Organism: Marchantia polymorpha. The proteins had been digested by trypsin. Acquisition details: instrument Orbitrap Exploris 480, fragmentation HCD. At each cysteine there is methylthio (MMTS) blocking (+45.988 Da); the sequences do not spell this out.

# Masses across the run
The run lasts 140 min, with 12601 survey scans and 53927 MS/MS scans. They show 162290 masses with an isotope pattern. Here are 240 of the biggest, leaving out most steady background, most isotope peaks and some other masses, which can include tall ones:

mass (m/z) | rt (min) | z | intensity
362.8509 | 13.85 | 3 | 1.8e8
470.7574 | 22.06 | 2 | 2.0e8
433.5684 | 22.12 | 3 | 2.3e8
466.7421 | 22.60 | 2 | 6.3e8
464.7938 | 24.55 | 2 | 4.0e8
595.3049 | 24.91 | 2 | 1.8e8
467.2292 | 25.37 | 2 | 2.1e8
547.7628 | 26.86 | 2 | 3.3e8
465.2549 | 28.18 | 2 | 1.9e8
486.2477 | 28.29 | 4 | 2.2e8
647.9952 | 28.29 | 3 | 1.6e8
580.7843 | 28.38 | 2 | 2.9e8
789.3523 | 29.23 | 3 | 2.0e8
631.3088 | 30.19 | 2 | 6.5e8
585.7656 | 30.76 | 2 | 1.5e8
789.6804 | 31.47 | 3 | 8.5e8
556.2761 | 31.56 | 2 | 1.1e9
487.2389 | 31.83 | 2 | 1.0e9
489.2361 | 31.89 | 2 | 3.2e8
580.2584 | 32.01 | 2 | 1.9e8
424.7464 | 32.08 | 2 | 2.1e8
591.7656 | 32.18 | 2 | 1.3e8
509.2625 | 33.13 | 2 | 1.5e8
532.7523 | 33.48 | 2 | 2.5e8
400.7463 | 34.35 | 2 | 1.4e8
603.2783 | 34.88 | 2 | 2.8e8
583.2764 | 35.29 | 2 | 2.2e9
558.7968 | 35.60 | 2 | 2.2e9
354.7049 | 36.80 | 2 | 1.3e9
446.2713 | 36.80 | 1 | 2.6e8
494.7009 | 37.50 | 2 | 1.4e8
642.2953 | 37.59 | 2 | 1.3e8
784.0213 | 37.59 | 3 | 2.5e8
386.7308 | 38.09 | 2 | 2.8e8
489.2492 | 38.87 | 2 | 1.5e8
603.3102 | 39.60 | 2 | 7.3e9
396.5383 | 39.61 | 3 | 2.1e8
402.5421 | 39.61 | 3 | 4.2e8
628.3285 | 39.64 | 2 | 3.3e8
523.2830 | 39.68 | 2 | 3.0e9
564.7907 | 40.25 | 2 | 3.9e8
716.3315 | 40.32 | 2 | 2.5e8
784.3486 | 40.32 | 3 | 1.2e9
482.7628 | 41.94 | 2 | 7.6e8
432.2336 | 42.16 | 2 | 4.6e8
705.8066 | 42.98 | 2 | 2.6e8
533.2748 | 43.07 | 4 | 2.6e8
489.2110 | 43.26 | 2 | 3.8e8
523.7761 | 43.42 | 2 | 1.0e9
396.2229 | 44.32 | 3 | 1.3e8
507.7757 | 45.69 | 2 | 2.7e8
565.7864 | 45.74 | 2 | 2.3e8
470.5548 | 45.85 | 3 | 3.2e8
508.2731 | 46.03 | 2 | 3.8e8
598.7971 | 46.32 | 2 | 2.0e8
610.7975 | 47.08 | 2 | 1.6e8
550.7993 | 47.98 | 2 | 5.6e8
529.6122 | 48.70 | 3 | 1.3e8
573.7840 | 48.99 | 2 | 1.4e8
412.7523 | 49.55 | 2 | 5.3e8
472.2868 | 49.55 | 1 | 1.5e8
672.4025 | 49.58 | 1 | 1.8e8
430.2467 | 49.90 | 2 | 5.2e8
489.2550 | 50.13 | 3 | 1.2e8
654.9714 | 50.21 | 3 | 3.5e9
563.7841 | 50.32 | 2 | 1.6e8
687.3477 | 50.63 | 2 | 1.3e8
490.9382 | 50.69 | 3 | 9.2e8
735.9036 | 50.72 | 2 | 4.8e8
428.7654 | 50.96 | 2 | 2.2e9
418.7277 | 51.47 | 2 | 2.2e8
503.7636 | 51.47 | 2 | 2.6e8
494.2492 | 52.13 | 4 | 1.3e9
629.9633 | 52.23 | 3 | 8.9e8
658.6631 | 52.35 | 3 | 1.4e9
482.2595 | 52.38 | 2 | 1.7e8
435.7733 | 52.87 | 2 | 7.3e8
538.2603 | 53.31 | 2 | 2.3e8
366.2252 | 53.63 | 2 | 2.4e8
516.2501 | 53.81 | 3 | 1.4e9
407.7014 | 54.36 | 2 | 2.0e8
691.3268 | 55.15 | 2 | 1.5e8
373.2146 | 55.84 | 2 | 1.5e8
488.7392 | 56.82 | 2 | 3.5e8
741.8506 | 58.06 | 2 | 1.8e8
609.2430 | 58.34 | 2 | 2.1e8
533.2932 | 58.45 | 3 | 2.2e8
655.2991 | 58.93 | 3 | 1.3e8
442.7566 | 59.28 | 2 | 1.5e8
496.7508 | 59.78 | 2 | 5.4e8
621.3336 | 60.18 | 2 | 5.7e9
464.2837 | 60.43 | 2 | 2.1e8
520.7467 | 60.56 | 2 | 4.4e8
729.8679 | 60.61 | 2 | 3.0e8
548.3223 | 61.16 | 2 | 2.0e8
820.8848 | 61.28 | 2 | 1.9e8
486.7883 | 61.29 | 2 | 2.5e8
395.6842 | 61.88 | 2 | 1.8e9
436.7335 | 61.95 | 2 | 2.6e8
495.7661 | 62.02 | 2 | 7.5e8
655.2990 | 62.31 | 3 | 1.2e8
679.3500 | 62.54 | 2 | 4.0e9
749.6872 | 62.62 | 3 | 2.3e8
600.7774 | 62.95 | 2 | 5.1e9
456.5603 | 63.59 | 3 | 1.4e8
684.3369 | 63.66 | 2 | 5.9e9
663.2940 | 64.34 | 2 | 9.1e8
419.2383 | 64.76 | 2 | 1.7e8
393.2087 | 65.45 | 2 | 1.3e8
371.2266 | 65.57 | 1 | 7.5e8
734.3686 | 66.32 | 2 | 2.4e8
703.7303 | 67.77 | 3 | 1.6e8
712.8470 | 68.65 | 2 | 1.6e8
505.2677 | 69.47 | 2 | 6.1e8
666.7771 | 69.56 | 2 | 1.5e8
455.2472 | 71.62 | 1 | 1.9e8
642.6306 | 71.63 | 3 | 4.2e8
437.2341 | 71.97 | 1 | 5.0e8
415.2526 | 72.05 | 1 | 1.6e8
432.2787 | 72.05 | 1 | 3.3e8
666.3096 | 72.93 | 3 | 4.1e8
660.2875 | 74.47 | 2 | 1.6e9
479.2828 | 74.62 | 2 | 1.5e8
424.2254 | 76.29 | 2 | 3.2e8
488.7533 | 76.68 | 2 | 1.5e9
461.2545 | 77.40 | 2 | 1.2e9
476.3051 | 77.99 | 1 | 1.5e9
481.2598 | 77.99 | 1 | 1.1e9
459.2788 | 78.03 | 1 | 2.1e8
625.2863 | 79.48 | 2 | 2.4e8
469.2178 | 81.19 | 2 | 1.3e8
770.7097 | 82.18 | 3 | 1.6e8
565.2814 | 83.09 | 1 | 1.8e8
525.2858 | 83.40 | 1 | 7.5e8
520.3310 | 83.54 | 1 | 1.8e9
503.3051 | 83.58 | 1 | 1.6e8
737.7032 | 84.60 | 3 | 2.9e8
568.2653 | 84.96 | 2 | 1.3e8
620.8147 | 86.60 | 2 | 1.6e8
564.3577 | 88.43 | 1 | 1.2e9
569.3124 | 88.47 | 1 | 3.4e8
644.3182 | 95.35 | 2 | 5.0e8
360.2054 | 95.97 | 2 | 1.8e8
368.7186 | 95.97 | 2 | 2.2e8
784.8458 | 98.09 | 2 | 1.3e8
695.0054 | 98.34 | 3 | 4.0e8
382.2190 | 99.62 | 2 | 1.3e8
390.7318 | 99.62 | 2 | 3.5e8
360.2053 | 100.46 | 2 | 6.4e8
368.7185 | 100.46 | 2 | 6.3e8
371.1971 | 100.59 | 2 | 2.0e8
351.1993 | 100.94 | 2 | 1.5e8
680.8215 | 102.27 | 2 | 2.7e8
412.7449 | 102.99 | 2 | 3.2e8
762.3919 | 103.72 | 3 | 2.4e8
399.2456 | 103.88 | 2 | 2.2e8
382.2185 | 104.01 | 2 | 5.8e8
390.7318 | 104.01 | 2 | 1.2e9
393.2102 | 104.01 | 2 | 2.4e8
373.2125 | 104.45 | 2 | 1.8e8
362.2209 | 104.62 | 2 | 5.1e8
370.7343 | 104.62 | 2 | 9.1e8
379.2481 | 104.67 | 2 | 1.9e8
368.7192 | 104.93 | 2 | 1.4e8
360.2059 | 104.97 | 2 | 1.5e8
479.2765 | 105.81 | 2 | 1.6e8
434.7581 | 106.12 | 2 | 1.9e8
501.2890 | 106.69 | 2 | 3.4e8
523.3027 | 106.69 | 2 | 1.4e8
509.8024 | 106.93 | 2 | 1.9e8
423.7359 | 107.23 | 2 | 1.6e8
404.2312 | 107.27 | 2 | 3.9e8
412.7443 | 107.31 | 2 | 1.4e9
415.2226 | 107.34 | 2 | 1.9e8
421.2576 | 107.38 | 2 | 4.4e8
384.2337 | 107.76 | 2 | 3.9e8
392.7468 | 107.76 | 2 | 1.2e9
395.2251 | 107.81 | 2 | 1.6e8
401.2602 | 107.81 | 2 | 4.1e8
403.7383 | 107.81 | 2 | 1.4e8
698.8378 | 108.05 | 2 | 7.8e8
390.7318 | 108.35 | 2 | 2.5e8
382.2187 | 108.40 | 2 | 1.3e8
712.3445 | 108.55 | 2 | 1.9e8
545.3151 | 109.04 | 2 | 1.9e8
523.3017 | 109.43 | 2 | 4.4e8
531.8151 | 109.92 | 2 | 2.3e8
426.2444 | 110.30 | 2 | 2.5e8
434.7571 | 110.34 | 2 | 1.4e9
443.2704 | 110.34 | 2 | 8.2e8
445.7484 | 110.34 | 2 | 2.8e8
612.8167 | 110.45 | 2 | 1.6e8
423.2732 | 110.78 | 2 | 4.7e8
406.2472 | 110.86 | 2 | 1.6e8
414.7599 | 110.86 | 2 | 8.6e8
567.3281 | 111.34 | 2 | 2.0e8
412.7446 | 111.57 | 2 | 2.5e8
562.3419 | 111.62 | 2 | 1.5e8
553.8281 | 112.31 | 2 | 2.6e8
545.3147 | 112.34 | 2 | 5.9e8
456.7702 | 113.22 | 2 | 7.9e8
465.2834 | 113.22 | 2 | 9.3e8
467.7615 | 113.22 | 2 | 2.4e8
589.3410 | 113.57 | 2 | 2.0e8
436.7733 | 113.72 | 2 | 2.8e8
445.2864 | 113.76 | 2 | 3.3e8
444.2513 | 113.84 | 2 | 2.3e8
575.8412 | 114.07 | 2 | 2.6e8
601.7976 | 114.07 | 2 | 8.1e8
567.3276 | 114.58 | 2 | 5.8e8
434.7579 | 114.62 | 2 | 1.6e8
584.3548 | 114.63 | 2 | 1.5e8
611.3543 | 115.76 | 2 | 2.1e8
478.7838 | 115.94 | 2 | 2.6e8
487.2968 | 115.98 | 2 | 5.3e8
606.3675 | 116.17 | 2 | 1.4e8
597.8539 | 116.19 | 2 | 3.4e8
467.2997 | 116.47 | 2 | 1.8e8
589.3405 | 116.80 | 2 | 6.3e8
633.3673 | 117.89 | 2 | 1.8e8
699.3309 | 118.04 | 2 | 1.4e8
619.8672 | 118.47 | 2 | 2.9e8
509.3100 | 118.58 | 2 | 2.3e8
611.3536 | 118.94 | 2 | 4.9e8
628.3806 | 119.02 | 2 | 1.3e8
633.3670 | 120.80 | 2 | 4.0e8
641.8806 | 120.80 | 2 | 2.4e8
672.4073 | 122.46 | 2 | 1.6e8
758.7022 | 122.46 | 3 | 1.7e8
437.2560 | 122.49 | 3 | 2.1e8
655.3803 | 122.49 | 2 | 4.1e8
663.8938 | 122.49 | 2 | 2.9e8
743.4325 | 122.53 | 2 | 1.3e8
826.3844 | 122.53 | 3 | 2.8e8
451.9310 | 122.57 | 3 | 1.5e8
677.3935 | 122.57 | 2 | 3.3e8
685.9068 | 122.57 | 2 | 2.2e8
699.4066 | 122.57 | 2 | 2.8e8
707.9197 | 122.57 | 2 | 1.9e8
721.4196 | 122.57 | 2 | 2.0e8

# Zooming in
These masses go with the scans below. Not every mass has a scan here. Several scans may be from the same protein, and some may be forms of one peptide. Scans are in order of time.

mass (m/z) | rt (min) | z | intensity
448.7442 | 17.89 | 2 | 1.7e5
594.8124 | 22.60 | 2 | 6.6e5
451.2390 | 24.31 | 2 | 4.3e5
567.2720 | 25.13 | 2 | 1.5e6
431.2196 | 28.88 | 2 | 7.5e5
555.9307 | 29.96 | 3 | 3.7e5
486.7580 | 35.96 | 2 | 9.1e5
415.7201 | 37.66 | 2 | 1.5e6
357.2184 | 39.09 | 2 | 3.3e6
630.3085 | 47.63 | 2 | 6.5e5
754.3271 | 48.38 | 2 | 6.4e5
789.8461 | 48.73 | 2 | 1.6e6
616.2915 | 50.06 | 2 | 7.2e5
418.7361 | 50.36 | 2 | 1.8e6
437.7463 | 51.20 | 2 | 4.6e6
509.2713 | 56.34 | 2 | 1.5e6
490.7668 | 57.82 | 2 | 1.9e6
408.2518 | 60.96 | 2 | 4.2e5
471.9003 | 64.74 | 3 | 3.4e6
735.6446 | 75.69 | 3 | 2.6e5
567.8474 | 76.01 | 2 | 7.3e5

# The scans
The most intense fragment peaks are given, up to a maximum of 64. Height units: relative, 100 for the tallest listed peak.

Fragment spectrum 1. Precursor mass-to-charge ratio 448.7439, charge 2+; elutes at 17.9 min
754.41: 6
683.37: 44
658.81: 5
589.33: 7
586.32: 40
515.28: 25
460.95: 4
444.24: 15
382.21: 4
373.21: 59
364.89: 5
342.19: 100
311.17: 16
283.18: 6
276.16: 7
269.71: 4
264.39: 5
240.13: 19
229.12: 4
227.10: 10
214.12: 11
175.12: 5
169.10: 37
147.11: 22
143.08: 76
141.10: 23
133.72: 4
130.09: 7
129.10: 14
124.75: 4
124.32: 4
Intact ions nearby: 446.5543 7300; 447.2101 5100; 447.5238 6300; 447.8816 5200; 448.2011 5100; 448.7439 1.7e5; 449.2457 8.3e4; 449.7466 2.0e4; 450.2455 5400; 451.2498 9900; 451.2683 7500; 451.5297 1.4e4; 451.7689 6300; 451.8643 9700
Proposed peptide: AAAPAAAPEK (0.99)
Annotated peaks:
y7²⁺	342.19
b2	143.08
y3	373.21
y7	683.37
y6	586.32
internal AP	169.10
y5	515.28
internal AP-CO	141.10
y1	147.11
internal AAP	240.13
b4	311.17
y4	444.24
y1-H2O	129.10
b3	214.12
internal PE	227.10
y1-NH3	130.09
y2	276.16
y8	754.41
a4	283.18
b5	382.21

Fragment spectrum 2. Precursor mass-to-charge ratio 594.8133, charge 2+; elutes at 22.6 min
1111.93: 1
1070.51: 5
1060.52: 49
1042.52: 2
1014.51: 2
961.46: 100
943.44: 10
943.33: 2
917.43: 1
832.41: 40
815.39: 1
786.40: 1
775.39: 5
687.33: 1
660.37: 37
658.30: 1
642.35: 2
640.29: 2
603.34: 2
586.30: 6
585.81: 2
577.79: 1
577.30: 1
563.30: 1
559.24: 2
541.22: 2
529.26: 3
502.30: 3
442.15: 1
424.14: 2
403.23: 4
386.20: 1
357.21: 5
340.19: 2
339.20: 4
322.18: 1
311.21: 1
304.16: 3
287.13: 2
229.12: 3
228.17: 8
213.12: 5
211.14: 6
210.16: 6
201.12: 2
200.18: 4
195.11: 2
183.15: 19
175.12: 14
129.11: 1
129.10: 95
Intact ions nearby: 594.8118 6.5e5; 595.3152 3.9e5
Proposed peptide: KVEGDGTVVER (0.99)
Annotated peaks:
y9	961.46
y10	1060.52
y8	832.41
y6	660.37
y1	175.12
y9-H2O	943.44
b2	228.17
precursor-NH3²⁺	586.30
b2-NH3	211.14
b2-H2O	210.16
y7	775.39
b3	357.21
b3-H2O	339.20
y3	403.23
a2	200.18
internal VE	229.12
y4	502.30
y2	304.16
b5	529.26
y5	603.34
precursor-H2O²⁺	585.81
y10-H2O	1042.52
y6-H2O	642.35
internal TV	201.12
y2-NH3	287.13
b10	1014.51
b3-NH3	340.19
y3-NH3	386.20
y6-NH3²⁺	322.18
b7	687.33
b8	786.40
y8-NH3	815.39

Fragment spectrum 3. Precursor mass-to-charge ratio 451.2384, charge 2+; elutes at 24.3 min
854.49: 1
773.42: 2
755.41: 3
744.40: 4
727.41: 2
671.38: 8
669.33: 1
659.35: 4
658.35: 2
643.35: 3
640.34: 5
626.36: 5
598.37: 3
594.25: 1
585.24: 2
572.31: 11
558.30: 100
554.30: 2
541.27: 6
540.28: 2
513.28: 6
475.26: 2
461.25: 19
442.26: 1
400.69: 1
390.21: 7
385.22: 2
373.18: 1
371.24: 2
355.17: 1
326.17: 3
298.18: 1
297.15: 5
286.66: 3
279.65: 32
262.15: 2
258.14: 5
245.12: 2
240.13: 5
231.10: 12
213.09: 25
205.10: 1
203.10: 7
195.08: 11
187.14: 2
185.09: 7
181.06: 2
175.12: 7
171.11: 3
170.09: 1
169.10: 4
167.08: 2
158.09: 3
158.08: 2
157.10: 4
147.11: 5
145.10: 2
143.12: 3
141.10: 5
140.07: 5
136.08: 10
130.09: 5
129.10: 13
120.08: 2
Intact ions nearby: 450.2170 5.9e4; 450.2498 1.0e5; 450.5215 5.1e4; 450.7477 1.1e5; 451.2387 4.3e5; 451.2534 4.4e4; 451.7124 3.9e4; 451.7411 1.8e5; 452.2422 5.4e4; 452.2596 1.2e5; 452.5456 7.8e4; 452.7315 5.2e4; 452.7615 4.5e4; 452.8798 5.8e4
Proposed peptide: ETIPAQSR (0.99)
Annotated peaks:
y5	558.30
y5²⁺	279.65
b2-H2O	213.09
y4	461.25
b2	231.10
y6	671.38
y1	175.12
y3	390.21
a2	203.10
y5-NH3	541.27
internal PAQ	297.15
internal PA-CO	141.10
internal PA	169.10
y1-NH3	158.09
b3-H2O	326.17
y7-NH3	755.41
y2	262.15
y5-H2O	540.28
y2-NH3	245.12
y3-NH3	373.18

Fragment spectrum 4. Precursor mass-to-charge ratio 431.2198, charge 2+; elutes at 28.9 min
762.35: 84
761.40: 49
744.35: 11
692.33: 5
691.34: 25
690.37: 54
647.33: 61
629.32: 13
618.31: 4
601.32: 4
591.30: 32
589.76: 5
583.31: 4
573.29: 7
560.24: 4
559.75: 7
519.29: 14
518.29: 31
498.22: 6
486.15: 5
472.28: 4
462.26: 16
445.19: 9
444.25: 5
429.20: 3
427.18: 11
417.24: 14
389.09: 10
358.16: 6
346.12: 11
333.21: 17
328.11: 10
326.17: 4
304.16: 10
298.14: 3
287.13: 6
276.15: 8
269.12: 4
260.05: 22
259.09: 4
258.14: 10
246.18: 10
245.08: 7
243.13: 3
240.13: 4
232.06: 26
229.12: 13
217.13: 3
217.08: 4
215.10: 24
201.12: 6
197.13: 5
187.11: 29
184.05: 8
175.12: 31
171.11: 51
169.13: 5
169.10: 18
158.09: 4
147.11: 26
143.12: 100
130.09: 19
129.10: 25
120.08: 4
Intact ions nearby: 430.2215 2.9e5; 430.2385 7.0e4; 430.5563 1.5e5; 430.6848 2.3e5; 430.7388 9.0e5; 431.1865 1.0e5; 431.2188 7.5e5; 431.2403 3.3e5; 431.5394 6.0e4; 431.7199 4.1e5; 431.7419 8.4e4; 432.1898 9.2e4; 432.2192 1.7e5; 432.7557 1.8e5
Proposed peptide: VDETIER (0.98)
Annotated peaks:
y6	762.35
y5	647.33
y4	518.29
y1	175.12
a2	187.11
b2	215.10
y3	417.24
y5-H2O	629.32
internal DET	346.12
b4-H2O	427.18
y6-H2O	744.35
internal DET-H2O	328.11
y2	304.16
b4	445.19
y2-NH3	287.13
y1-NH3	158.09

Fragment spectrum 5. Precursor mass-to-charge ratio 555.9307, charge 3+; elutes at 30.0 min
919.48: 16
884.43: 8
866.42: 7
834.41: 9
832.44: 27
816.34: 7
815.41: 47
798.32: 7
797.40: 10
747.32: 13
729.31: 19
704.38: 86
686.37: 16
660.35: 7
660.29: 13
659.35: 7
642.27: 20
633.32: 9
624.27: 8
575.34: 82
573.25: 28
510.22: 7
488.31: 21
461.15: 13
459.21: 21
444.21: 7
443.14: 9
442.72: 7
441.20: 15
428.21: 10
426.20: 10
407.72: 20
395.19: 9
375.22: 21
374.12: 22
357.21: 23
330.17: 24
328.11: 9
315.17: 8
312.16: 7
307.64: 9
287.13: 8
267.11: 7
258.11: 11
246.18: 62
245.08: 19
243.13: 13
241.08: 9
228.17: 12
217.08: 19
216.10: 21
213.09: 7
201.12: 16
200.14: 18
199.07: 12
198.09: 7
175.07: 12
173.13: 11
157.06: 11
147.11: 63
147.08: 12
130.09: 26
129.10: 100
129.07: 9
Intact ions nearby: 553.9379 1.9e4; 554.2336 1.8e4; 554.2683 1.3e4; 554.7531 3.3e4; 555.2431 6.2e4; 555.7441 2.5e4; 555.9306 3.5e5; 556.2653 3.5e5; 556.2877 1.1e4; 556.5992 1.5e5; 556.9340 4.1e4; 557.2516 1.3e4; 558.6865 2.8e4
Proposed peptide: AKDEESSSQESLEVK (0.99)
Annotated peaks:
y1-H2O	129.10
y6	704.38
y5	575.34
y1	147.11
y2	246.18
y7-NH3	815.41
b5	573.25
y7	832.44
y1-NH3	130.09
internal ESL	330.17
y3-H2O	357.21
internal DEE	374.12
internal SQ	216.10
y4	488.31
y3	375.22
internal ESLE	459.21
y7-H2O²⁺	407.72
b6-H2O	642.27
b7-H2O	729.31
internal ES	217.08
internal DE	245.08
b2	200.14
y6-H2O	686.37
internal SL	201.12
y8	919.48
b7	747.32
b6	660.29
internal LE	243.13
internal DEES	461.15
internal SS-CO	147.08
internal SS	175.07
internal ES-H2O	199.07
y2-H2O	228.17
internal QE	258.11
internal SL-CO	173.13
internal SS-H2O	157.06
b4-H2O	426.20
b3	315.17
b5²⁺	287.13
internal SQ-H2O	198.09
b4	444.21
b8-H2O	816.34
internal ESL-H2O	312.16

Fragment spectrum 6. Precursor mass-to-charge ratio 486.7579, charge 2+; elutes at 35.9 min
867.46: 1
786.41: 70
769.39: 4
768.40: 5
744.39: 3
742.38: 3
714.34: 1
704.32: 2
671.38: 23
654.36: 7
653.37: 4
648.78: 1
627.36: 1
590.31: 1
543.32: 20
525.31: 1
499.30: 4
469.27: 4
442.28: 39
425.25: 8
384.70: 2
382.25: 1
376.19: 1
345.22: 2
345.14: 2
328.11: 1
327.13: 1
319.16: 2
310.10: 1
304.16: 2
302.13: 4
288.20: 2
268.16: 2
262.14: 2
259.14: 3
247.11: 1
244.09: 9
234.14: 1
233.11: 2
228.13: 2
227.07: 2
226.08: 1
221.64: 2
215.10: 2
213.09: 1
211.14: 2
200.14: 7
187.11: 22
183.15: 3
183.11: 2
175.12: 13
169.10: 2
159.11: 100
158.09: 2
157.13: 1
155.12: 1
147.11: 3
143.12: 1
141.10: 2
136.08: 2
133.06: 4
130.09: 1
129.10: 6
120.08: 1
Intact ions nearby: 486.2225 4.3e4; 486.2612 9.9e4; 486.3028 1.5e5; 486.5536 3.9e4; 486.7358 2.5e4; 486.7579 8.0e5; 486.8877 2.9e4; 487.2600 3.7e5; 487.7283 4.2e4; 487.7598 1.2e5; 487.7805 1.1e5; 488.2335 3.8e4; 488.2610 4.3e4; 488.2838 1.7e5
Proposed peptide: SVDQTPGLR (0.99)
Annotated peaks:
a2	159.11
y7	786.41
y4	442.28
y6	671.38
b2	187.11
y5	543.32
y1	175.12
internal DQ	244.09
y4-NH3	425.25
y6-NH3	654.36
y7-H2O	768.40
b3	302.13
y7-NH3	769.39
y6-H2O	653.37
y3	345.22
y4²⁺	221.64
internal DQT	345.14
b2-H2O	169.10
internal VD	215.10
y7-H2O²⁺	384.70
y2	288.20
internal PGL	268.16
y1-NH3	158.09
y5-H2O	525.31
internal DQT-H2O	327.13
y8-H2O	867.46

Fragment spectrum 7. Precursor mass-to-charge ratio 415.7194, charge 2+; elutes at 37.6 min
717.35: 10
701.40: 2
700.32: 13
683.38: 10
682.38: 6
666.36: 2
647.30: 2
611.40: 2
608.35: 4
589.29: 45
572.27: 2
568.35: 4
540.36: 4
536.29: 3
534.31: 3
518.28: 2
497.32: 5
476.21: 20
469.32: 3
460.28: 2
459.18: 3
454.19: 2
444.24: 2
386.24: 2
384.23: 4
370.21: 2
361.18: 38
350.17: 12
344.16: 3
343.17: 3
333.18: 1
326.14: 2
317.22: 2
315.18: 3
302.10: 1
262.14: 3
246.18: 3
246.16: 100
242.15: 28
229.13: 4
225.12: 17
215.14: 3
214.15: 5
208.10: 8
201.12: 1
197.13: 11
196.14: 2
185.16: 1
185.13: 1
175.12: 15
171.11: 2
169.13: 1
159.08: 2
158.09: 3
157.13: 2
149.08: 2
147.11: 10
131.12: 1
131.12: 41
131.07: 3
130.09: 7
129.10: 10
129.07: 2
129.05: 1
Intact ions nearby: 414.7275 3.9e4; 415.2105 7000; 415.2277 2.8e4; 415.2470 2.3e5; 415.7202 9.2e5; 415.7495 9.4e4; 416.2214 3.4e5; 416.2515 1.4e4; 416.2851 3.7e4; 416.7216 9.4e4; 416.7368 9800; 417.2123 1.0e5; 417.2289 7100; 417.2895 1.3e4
Proposed peptide: LQLDDAR (0.40); else QLLDDAR (0.35)
Two adjacent residues could be the other way round.
Annotated peaks for the first candidate:
y2	246.16
y5	589.29
y3	361.18
b2	242.15
y4	476.21
b2-NH3	225.12
y1	175.12
y6-NH3	700.32
y6-H2O²⁺	350.17
y6	717.35
a2	214.15
y2-NH3	229.13
y3-NH3	344.16
y3-H2O	343.17
y1-NH3	158.09
y4-NH3	459.18
y5-NH3	572.27
internal DDA	302.10

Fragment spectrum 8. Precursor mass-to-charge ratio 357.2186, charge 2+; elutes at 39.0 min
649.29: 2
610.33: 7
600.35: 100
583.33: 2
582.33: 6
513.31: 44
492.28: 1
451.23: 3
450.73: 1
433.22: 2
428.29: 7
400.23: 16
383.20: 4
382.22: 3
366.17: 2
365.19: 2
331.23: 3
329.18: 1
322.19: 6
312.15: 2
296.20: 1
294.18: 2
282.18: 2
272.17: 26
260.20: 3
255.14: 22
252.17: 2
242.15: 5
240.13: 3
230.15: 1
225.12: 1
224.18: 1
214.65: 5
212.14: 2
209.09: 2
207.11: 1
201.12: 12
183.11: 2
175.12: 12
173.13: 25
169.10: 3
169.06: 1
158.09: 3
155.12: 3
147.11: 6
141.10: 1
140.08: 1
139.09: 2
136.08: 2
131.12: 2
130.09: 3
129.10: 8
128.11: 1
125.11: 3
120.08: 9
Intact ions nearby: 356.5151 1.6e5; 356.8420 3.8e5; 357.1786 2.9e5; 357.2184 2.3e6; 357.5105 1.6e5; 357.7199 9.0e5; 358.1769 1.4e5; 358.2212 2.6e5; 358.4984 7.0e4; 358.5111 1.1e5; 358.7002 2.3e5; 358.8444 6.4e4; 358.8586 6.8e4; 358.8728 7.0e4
Proposed peptide: LSGAIPR (0.98)
Annotated peaks:
y6	600.35
y5	513.31
y2	272.17
a2	173.13
y2-NH3	255.14
y1	175.12
b2	201.12
y6-H2O	582.33
internal GAI	242.15
y1-NH3	158.09
b3-H2O	240.13
b2-H2O	183.11
internal AIP	282.18
b4	329.18
a3	230.15

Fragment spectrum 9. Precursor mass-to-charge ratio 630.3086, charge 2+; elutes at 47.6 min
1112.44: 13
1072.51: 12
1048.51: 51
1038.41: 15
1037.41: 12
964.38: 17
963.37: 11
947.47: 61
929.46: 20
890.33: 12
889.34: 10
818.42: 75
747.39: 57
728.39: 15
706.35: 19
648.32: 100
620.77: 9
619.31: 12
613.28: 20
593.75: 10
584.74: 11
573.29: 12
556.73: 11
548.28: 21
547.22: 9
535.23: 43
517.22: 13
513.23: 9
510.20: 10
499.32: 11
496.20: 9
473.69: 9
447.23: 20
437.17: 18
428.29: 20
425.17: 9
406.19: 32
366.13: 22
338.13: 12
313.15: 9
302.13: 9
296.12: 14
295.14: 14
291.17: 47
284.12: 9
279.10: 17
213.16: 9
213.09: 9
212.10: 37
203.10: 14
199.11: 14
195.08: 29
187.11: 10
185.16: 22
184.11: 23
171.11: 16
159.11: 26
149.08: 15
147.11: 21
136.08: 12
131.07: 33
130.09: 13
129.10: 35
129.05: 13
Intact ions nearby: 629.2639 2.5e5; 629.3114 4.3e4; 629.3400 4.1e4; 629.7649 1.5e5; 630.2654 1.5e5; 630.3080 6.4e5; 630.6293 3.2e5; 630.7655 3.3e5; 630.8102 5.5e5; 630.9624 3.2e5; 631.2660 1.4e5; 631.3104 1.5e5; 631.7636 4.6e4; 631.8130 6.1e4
Proposed peptide: NPTEAVLEDGSK (0.99)
Annotated peaks:
y6	648.32
y8	818.42
y9	947.47
y7	747.39
y10	1048.51
y3	291.17
y5	535.23
b2	212.10
y1-H2O	129.10
y4	406.19
b2-NH3	195.08
a2	184.11
internal VL-CO	185.16
y1	147.11
y9-H2O	929.46
internal AV	171.11
internal PT	199.11
b3-H2O	295.14
b3-NH3	296.12
y1-NH3	130.09
y5-H2O	517.22
y11²⁺	573.29
internal VL	213.16
b5-NH3	496.20
internal TEA	302.13
b3	313.15
b5	513.23
internal TEA-H2O	284.12
b4-NH3	425.17

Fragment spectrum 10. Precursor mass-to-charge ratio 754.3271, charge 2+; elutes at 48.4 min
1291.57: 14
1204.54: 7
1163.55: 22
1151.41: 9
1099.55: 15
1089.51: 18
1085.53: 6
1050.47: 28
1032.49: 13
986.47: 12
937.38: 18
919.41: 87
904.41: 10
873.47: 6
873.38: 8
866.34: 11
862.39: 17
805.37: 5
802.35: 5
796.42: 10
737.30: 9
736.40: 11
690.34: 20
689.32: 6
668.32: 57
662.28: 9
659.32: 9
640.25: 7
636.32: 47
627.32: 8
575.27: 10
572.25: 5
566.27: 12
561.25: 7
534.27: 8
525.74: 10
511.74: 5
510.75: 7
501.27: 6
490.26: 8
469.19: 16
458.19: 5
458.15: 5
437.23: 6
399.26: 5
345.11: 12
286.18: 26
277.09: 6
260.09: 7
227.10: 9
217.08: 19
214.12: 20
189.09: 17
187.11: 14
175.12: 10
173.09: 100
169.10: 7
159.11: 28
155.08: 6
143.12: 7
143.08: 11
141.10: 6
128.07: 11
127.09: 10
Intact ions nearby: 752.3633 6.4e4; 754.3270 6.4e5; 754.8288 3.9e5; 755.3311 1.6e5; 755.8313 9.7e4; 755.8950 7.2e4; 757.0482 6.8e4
Proposed peptide: SESDGLGGDAEEVSR (0.99)
Annotated peaks:
y9	919.41
y6	690.34
b2	217.08
y11	1089.51
a2	189.09
y8	862.39
y13	1291.57
y10	1032.49
y1	175.12
y4	490.26
internal SDG	260.09
y12	1204.54
b5-H2O	458.15
y7	805.37

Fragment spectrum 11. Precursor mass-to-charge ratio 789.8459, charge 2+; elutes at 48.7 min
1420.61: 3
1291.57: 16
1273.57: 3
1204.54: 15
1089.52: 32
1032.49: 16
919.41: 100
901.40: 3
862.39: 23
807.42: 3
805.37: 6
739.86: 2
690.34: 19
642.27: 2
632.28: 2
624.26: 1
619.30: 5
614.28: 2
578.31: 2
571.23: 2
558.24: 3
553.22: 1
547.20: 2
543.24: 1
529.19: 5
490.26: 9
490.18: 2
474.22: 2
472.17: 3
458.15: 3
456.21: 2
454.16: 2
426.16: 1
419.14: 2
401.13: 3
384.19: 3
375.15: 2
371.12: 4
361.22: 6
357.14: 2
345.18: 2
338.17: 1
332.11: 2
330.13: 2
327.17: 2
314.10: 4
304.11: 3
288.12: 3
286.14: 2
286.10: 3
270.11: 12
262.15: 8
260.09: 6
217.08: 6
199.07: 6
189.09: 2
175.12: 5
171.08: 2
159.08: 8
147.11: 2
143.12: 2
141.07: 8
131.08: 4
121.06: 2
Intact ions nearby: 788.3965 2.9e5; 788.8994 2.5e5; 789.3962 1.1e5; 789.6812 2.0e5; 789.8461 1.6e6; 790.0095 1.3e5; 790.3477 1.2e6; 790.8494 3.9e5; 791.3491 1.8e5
Compared with scan 10, the neutral mass is about 71.04 Da heavier. Shared peaks include scan 10's y6, y7, y8, y9, y10, y11, y12 and y13. Shifted by that mass: that scan's b2 to 288.12 (b3 here).
Proposed peptide: ASESDGLGGDAEEVSR (0.99)
Annotated peaks:
y9	919.41
y11	1089.52
y8	862.39
y6	690.34
y13	1291.57
y10	1032.49
y12	1204.54
b3-H2O	270.11
y4	490.26
b2	159.08
b2-H2O	141.07
y2	262.15
internal SE-H2O	199.07
internal SE	217.08
y7	805.37
y3	361.22
internal SDG	260.09
y5	619.30
y1	175.12
b6-H2O	529.19
a2	131.08
internal ESD-H2O	314.10
y14	1420.61
y9-H2O	901.40
internal SES	304.11
b3	288.12
internal SES-H2O	286.10
b5-H2O	472.17
y13-H2O	1273.57
b7-H2O	642.27
b6	547.20
internal ESD	332.11
internal AEE	330.13
b4	375.15
internal SESD	419.14
b4-H2O	357.14
internal DGL	286.14
internal SE-CO	189.09
b5	490.18

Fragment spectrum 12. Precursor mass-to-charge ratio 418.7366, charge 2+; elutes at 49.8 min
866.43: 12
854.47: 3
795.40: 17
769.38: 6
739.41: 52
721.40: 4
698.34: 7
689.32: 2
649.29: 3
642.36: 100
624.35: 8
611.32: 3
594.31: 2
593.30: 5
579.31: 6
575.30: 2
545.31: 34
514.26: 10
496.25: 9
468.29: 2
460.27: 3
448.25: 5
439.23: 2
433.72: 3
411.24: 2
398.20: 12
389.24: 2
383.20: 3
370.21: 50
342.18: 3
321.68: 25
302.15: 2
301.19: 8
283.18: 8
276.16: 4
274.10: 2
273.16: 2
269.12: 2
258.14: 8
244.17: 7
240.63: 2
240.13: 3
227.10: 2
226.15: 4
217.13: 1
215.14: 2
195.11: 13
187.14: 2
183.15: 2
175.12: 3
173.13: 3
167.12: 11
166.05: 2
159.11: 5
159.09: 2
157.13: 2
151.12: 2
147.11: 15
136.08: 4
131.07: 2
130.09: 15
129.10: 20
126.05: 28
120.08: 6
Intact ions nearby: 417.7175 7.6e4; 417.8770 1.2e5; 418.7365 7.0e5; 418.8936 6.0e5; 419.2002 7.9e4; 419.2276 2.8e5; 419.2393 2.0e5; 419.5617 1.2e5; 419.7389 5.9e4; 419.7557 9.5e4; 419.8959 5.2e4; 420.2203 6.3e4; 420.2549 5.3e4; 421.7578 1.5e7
Proposed peptide: PPPPFGPK (0.99)
Annotated peaks:
y6	642.36
y7	739.41
y7²⁺	370.21
y5	545.31
y6²⁺	321.68
y1-H2O	129.10
y1-NH3	130.09
y1	147.11
b2	195.11
a2	167.12
internal PPPFG	496.25
y3-H2O	283.18
y3	301.19
y2	244.17
imm(F)	120.08
y4	448.25
y2-H2O	226.15
internal PPF	342.18
internal PPPF	439.23
y5²⁺	273.16
b6-H2O	575.30
internal PFG	302.15

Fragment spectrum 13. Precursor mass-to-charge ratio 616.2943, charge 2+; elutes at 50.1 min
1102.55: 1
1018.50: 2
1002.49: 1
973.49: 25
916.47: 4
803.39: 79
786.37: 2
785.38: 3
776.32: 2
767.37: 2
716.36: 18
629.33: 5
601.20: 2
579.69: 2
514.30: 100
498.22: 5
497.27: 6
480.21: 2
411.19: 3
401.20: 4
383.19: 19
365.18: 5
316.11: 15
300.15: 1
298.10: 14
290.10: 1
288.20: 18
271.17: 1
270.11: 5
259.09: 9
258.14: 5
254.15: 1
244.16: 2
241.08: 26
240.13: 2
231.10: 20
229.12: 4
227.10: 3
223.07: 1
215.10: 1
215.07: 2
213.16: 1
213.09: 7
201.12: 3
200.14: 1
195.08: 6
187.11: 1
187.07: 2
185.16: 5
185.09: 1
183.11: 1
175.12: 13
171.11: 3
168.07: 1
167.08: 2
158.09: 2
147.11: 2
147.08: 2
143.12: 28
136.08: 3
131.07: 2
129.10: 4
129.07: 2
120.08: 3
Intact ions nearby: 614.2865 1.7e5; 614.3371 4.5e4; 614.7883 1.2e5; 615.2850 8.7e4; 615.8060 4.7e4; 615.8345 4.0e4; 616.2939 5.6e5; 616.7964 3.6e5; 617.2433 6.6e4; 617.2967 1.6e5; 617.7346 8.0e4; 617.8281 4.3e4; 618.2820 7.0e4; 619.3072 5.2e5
Proposed peptide: EEGISSDPELR (0.99)
Annotated peaks:
y4	514.30
y7	803.39
internal GI-CO	143.12
b2-H2O	241.08
y9	973.49
a2	231.10
y2	288.20
y6	716.36
b3	316.11
b3-H2O	298.10
y1	175.12
b2	259.09
internal DP	213.09
y4-NH3	497.27
y5	629.33
b5-H2O	498.22
internal GIS	258.14
y8	916.47
internal GI	171.11
internal IS	201.12
internal PE	227.10
y7-H2O	785.38
b4-H2O	411.19
y7-NH3	786.37
internal GIS-H2O	240.13
internal EG	187.07
y1-NH3	158.09
internal EGI	300.15
y2-NH3	271.17
internal IS-H2O	183.11
internal SSD	290.10
internal DP-CO	185.09

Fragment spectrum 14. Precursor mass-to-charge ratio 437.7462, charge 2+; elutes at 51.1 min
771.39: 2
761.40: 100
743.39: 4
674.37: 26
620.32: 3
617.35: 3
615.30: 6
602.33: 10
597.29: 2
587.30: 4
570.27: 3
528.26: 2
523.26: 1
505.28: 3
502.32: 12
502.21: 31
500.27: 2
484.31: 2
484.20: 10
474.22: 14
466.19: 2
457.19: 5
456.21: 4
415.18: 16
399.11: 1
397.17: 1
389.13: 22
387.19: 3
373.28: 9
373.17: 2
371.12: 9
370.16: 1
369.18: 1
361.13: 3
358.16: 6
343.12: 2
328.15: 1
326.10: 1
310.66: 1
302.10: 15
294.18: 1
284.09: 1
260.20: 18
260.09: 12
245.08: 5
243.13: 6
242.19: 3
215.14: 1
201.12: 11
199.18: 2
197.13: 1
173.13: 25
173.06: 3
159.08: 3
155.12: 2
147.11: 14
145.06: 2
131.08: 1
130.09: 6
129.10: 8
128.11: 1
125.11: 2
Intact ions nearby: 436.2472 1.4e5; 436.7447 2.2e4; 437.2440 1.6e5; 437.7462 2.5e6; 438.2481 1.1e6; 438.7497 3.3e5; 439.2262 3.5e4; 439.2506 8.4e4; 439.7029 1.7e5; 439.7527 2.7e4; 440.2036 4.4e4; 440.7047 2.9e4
Proposed peptide: ISGDELIK (0.99)
Annotated peaks:
y7	761.40
b5	502.21
y6	674.37
a2	173.13
internal SGDE	389.13
y2	260.20
internal GDEL	415.18
internal GDE	302.10
a5	474.22
y1	147.11
internal SGD	260.09
y4	502.32
b2	201.12
b5-H2O	484.20
y3	373.28
y1-H2O	129.10
b6	615.30
internal DEL	358.16
y1-NH3	130.09
internal EL	243.13
internal DE	245.08
a6	587.30
y7-H2O	743.39
internal GD	173.06
y5	617.35
y2-H2O	242.19
b6-H2O	597.29
internal SG	145.06
b4	373.17
y4-H2O	484.31
internal GDE-H2O	284.09
internal EL-CO	215.14

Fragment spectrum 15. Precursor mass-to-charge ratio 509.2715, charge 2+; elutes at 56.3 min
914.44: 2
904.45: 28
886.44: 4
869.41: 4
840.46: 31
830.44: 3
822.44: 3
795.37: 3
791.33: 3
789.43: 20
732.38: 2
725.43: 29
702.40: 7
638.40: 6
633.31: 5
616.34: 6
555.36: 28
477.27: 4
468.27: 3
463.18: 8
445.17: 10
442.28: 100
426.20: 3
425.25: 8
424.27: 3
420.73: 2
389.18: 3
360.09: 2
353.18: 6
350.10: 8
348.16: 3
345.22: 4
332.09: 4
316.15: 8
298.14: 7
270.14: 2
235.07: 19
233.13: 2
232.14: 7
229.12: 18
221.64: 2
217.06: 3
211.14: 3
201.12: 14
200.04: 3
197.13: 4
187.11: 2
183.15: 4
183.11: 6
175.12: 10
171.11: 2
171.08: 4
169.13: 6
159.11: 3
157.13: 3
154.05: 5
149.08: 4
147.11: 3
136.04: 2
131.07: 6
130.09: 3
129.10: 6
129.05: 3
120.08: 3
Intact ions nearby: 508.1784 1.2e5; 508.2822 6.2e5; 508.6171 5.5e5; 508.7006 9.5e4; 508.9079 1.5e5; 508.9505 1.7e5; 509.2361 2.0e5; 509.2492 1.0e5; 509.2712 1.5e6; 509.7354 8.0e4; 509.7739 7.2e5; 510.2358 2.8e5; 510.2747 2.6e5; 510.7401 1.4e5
Proposed peptide: unidentified

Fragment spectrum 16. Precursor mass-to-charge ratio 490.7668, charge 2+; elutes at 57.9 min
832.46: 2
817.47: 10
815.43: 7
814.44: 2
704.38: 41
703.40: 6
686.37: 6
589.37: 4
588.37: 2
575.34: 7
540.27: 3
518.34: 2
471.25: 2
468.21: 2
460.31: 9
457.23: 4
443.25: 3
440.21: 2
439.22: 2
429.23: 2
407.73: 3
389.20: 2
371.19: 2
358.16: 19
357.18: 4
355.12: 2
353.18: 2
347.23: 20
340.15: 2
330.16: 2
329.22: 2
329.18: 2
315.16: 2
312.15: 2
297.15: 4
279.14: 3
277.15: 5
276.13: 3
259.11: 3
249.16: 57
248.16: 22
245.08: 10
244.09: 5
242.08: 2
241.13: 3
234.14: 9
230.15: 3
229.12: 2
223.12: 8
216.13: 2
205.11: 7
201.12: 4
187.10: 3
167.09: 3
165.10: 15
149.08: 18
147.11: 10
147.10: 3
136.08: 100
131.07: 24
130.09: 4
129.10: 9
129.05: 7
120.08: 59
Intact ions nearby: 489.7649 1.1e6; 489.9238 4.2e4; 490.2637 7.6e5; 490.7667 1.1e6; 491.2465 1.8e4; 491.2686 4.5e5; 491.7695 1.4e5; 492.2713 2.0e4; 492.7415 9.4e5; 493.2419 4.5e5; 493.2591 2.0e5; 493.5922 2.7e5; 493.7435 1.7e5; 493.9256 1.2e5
Proposed peptide: YIEDIVTK (0.99)
Annotated peaks:
imm(Y)	136.08
a2	249.16
y6	704.38
y2	248.16
y3	347.23
internal IED	358.16
y7	817.47
y1	147.11
internal ED	245.08
y1-H2O	129.10
y4	460.31
y5	575.34
y6-H2O	686.37
b2	277.15
internal EDIV	457.23
y1-NH3	130.09
internal VT	201.12
y2-H2O	230.15
internal DIVT	429.23
y3-H2O	329.22
internal IEDI	471.25
internal DI	229.12
internal IED-H2O	340.15

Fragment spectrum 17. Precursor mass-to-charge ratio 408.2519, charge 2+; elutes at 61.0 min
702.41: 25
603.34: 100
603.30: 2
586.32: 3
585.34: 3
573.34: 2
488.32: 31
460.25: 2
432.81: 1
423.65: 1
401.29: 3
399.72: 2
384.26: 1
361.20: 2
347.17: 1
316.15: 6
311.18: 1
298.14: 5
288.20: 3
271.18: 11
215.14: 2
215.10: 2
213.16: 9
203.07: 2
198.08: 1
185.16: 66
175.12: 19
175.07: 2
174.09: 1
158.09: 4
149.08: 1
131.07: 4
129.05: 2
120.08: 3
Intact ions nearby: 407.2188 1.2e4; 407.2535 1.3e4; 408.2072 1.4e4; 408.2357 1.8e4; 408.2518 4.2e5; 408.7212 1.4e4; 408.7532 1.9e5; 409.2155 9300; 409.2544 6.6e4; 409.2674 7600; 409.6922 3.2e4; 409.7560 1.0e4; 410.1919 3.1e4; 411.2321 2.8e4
Proposed peptide: LVDSILR (0.99)
Annotated peaks:
y5	603.34
a2	185.16
y4	488.32
y6	702.41
y1	175.12
y2-NH3	271.18
b2	213.16
internal DSI	316.15
internal DSI-H2O	298.14
y1-NH3	158.09
y5-H2O	585.34
y5-NH3	586.32
y2	288.20
y3	401.29
internal VD	215.10
internal DS-CO	175.07
internal DS	203.07
y3-NH3	384.26

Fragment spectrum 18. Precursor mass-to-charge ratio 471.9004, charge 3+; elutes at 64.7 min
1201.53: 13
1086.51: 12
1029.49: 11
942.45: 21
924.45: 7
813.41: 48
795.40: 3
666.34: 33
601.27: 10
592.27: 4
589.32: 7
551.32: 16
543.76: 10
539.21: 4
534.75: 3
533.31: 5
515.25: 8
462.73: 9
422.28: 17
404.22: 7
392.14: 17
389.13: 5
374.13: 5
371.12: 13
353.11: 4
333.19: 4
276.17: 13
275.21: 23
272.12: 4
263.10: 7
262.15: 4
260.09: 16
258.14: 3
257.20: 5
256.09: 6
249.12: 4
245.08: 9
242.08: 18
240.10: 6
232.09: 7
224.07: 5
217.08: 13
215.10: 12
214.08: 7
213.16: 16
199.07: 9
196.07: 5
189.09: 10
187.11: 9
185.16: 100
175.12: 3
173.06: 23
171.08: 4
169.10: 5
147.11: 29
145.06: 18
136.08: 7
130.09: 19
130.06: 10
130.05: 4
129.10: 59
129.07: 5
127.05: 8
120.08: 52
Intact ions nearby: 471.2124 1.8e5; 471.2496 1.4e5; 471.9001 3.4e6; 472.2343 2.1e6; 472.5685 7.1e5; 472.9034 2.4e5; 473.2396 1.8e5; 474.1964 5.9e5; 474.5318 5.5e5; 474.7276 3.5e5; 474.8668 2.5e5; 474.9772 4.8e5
Proposed peptide: unassigned

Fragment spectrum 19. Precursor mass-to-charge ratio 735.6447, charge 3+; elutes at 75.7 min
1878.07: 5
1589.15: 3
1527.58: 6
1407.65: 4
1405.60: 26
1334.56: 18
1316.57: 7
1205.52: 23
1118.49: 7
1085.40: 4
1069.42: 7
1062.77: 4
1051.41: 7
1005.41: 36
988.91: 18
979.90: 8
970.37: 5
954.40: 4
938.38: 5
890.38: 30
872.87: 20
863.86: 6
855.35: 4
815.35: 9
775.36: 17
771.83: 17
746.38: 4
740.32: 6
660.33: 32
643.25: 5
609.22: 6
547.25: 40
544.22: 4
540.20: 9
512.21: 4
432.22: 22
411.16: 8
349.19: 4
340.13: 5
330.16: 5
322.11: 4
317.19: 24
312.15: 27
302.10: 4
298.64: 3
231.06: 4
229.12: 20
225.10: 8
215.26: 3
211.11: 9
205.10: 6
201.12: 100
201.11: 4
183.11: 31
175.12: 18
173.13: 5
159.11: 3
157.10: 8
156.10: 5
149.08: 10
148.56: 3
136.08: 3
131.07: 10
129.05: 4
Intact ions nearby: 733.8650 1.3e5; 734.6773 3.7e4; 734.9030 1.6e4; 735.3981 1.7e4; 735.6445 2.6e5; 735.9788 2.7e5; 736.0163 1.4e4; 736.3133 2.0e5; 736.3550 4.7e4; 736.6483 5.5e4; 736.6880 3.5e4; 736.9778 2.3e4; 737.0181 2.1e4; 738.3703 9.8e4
Proposed peptide: unassigned

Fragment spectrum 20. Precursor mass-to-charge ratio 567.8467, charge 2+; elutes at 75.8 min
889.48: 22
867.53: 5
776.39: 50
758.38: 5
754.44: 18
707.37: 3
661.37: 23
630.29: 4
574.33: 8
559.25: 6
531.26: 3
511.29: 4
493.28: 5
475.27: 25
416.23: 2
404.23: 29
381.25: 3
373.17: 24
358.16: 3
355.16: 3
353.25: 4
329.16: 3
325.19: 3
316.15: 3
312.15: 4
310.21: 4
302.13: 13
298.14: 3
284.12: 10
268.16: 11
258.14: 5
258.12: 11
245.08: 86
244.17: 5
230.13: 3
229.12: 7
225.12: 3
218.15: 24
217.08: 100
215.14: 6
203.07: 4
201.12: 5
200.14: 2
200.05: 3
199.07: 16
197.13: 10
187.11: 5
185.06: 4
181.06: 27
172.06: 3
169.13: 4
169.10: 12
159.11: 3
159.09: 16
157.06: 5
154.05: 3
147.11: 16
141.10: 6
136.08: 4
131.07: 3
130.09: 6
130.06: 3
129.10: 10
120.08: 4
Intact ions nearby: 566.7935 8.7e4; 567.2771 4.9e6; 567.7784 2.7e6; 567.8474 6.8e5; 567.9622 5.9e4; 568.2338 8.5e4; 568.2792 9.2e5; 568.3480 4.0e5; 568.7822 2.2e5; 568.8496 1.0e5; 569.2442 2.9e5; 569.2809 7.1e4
Proposed peptide: APVLPGIGSVPK (0.55)
Annotated peaks:
y8	754.44
y1	147.11
b2	169.10
b3	268.16
y1-H2O	129.10
a2	141.10
y1-NH3	130.09
y2	244.17
y9	867.53
a4	353.25
b4	381.25

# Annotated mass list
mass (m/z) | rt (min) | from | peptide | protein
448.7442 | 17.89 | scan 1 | AAAPAAAPEK | Uncharacterized protein (A0A176VDL0)
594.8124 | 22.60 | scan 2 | KVEGDGTVVER | Uncharacterized protein (A0A176VIS7)
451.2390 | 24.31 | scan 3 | ETIPAQSR | SAP domain-containing protein (A0A176W2N2)
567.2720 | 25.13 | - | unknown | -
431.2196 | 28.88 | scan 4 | VDETIER | 6-phosphogluconate dehydrogenase, decarboxylating (A0AAF6BH09)
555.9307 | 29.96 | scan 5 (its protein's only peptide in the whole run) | AKDEESSSQESLEVK | Nuclear cap-binding protein subunit 1 (A0A176VS48) (rests on one peptide)
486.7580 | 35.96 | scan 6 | SVDQTPGLR | Uncharacterized protein (A0A176VDL0)
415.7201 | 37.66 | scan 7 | LQLDDAR (only a guess) | -
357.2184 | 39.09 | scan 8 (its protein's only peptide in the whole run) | LSGAIPR | non-specific serine/threonine protein kinase (A0AAF6B9X1) (rests on one peptide)
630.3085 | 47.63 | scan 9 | NPTEAVLEDGSK | Uncharacterized protein (A0A176W8E3)
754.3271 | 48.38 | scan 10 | SESDGLGGDAEEVSR | Uncharacterized protein (A0AAF6ARM6)
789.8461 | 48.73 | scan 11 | ASESDGLGGDAEEVSR | Uncharacterized protein (A0AAF6ARM6)
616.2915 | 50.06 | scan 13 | EEGISSDPELR | Uncharacterized protein (A0AAF6ARM6)
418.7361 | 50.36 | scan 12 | PPPPFGPK | Uncharacterized protein (A0A176VDL0)
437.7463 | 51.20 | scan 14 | ISGDELIK | phosphopyruvate hydratase (A0A176VF03)
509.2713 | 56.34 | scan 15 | unknown | -
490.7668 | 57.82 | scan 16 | YIEDIVTK | 6-phosphogluconate dehydrogenase, decarboxylating (A0AAF6BH09)
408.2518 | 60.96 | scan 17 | LVDSILR | G domain-containing protein (A0A176WAI1)
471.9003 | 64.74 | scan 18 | unknown | -
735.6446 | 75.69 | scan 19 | unknown | -
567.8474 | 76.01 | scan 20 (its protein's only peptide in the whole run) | APVLPGIGSVPK (uncertain) | Thioredoxin domain-containing protein (A0AAF6B3M6), if the peptide is right (rests on one peptide)

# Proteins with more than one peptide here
- Scans 1, 6 and 12: 3 peptides of Uncharacterized protein (AXG93_2899s1030, A0A176VDL0). These scans cover residues 54-63, 66-73 and 96-104 of its 132 residues.
- Scans 4 and 16: 2 peptides of 6-phosphogluconate dehydrogenase, decarboxylating (Mp_5g10660, A0AAF6BH09). These scans cover residues 42-48 and 157-164 of its 490 residues.
- Scans 10, 11 and 13: 3 peptides of Uncharacterized protein (Mp_1g18660, A0AAF6ARM6). These scans cover residues 68-83 and 94-104 of its 420 residues.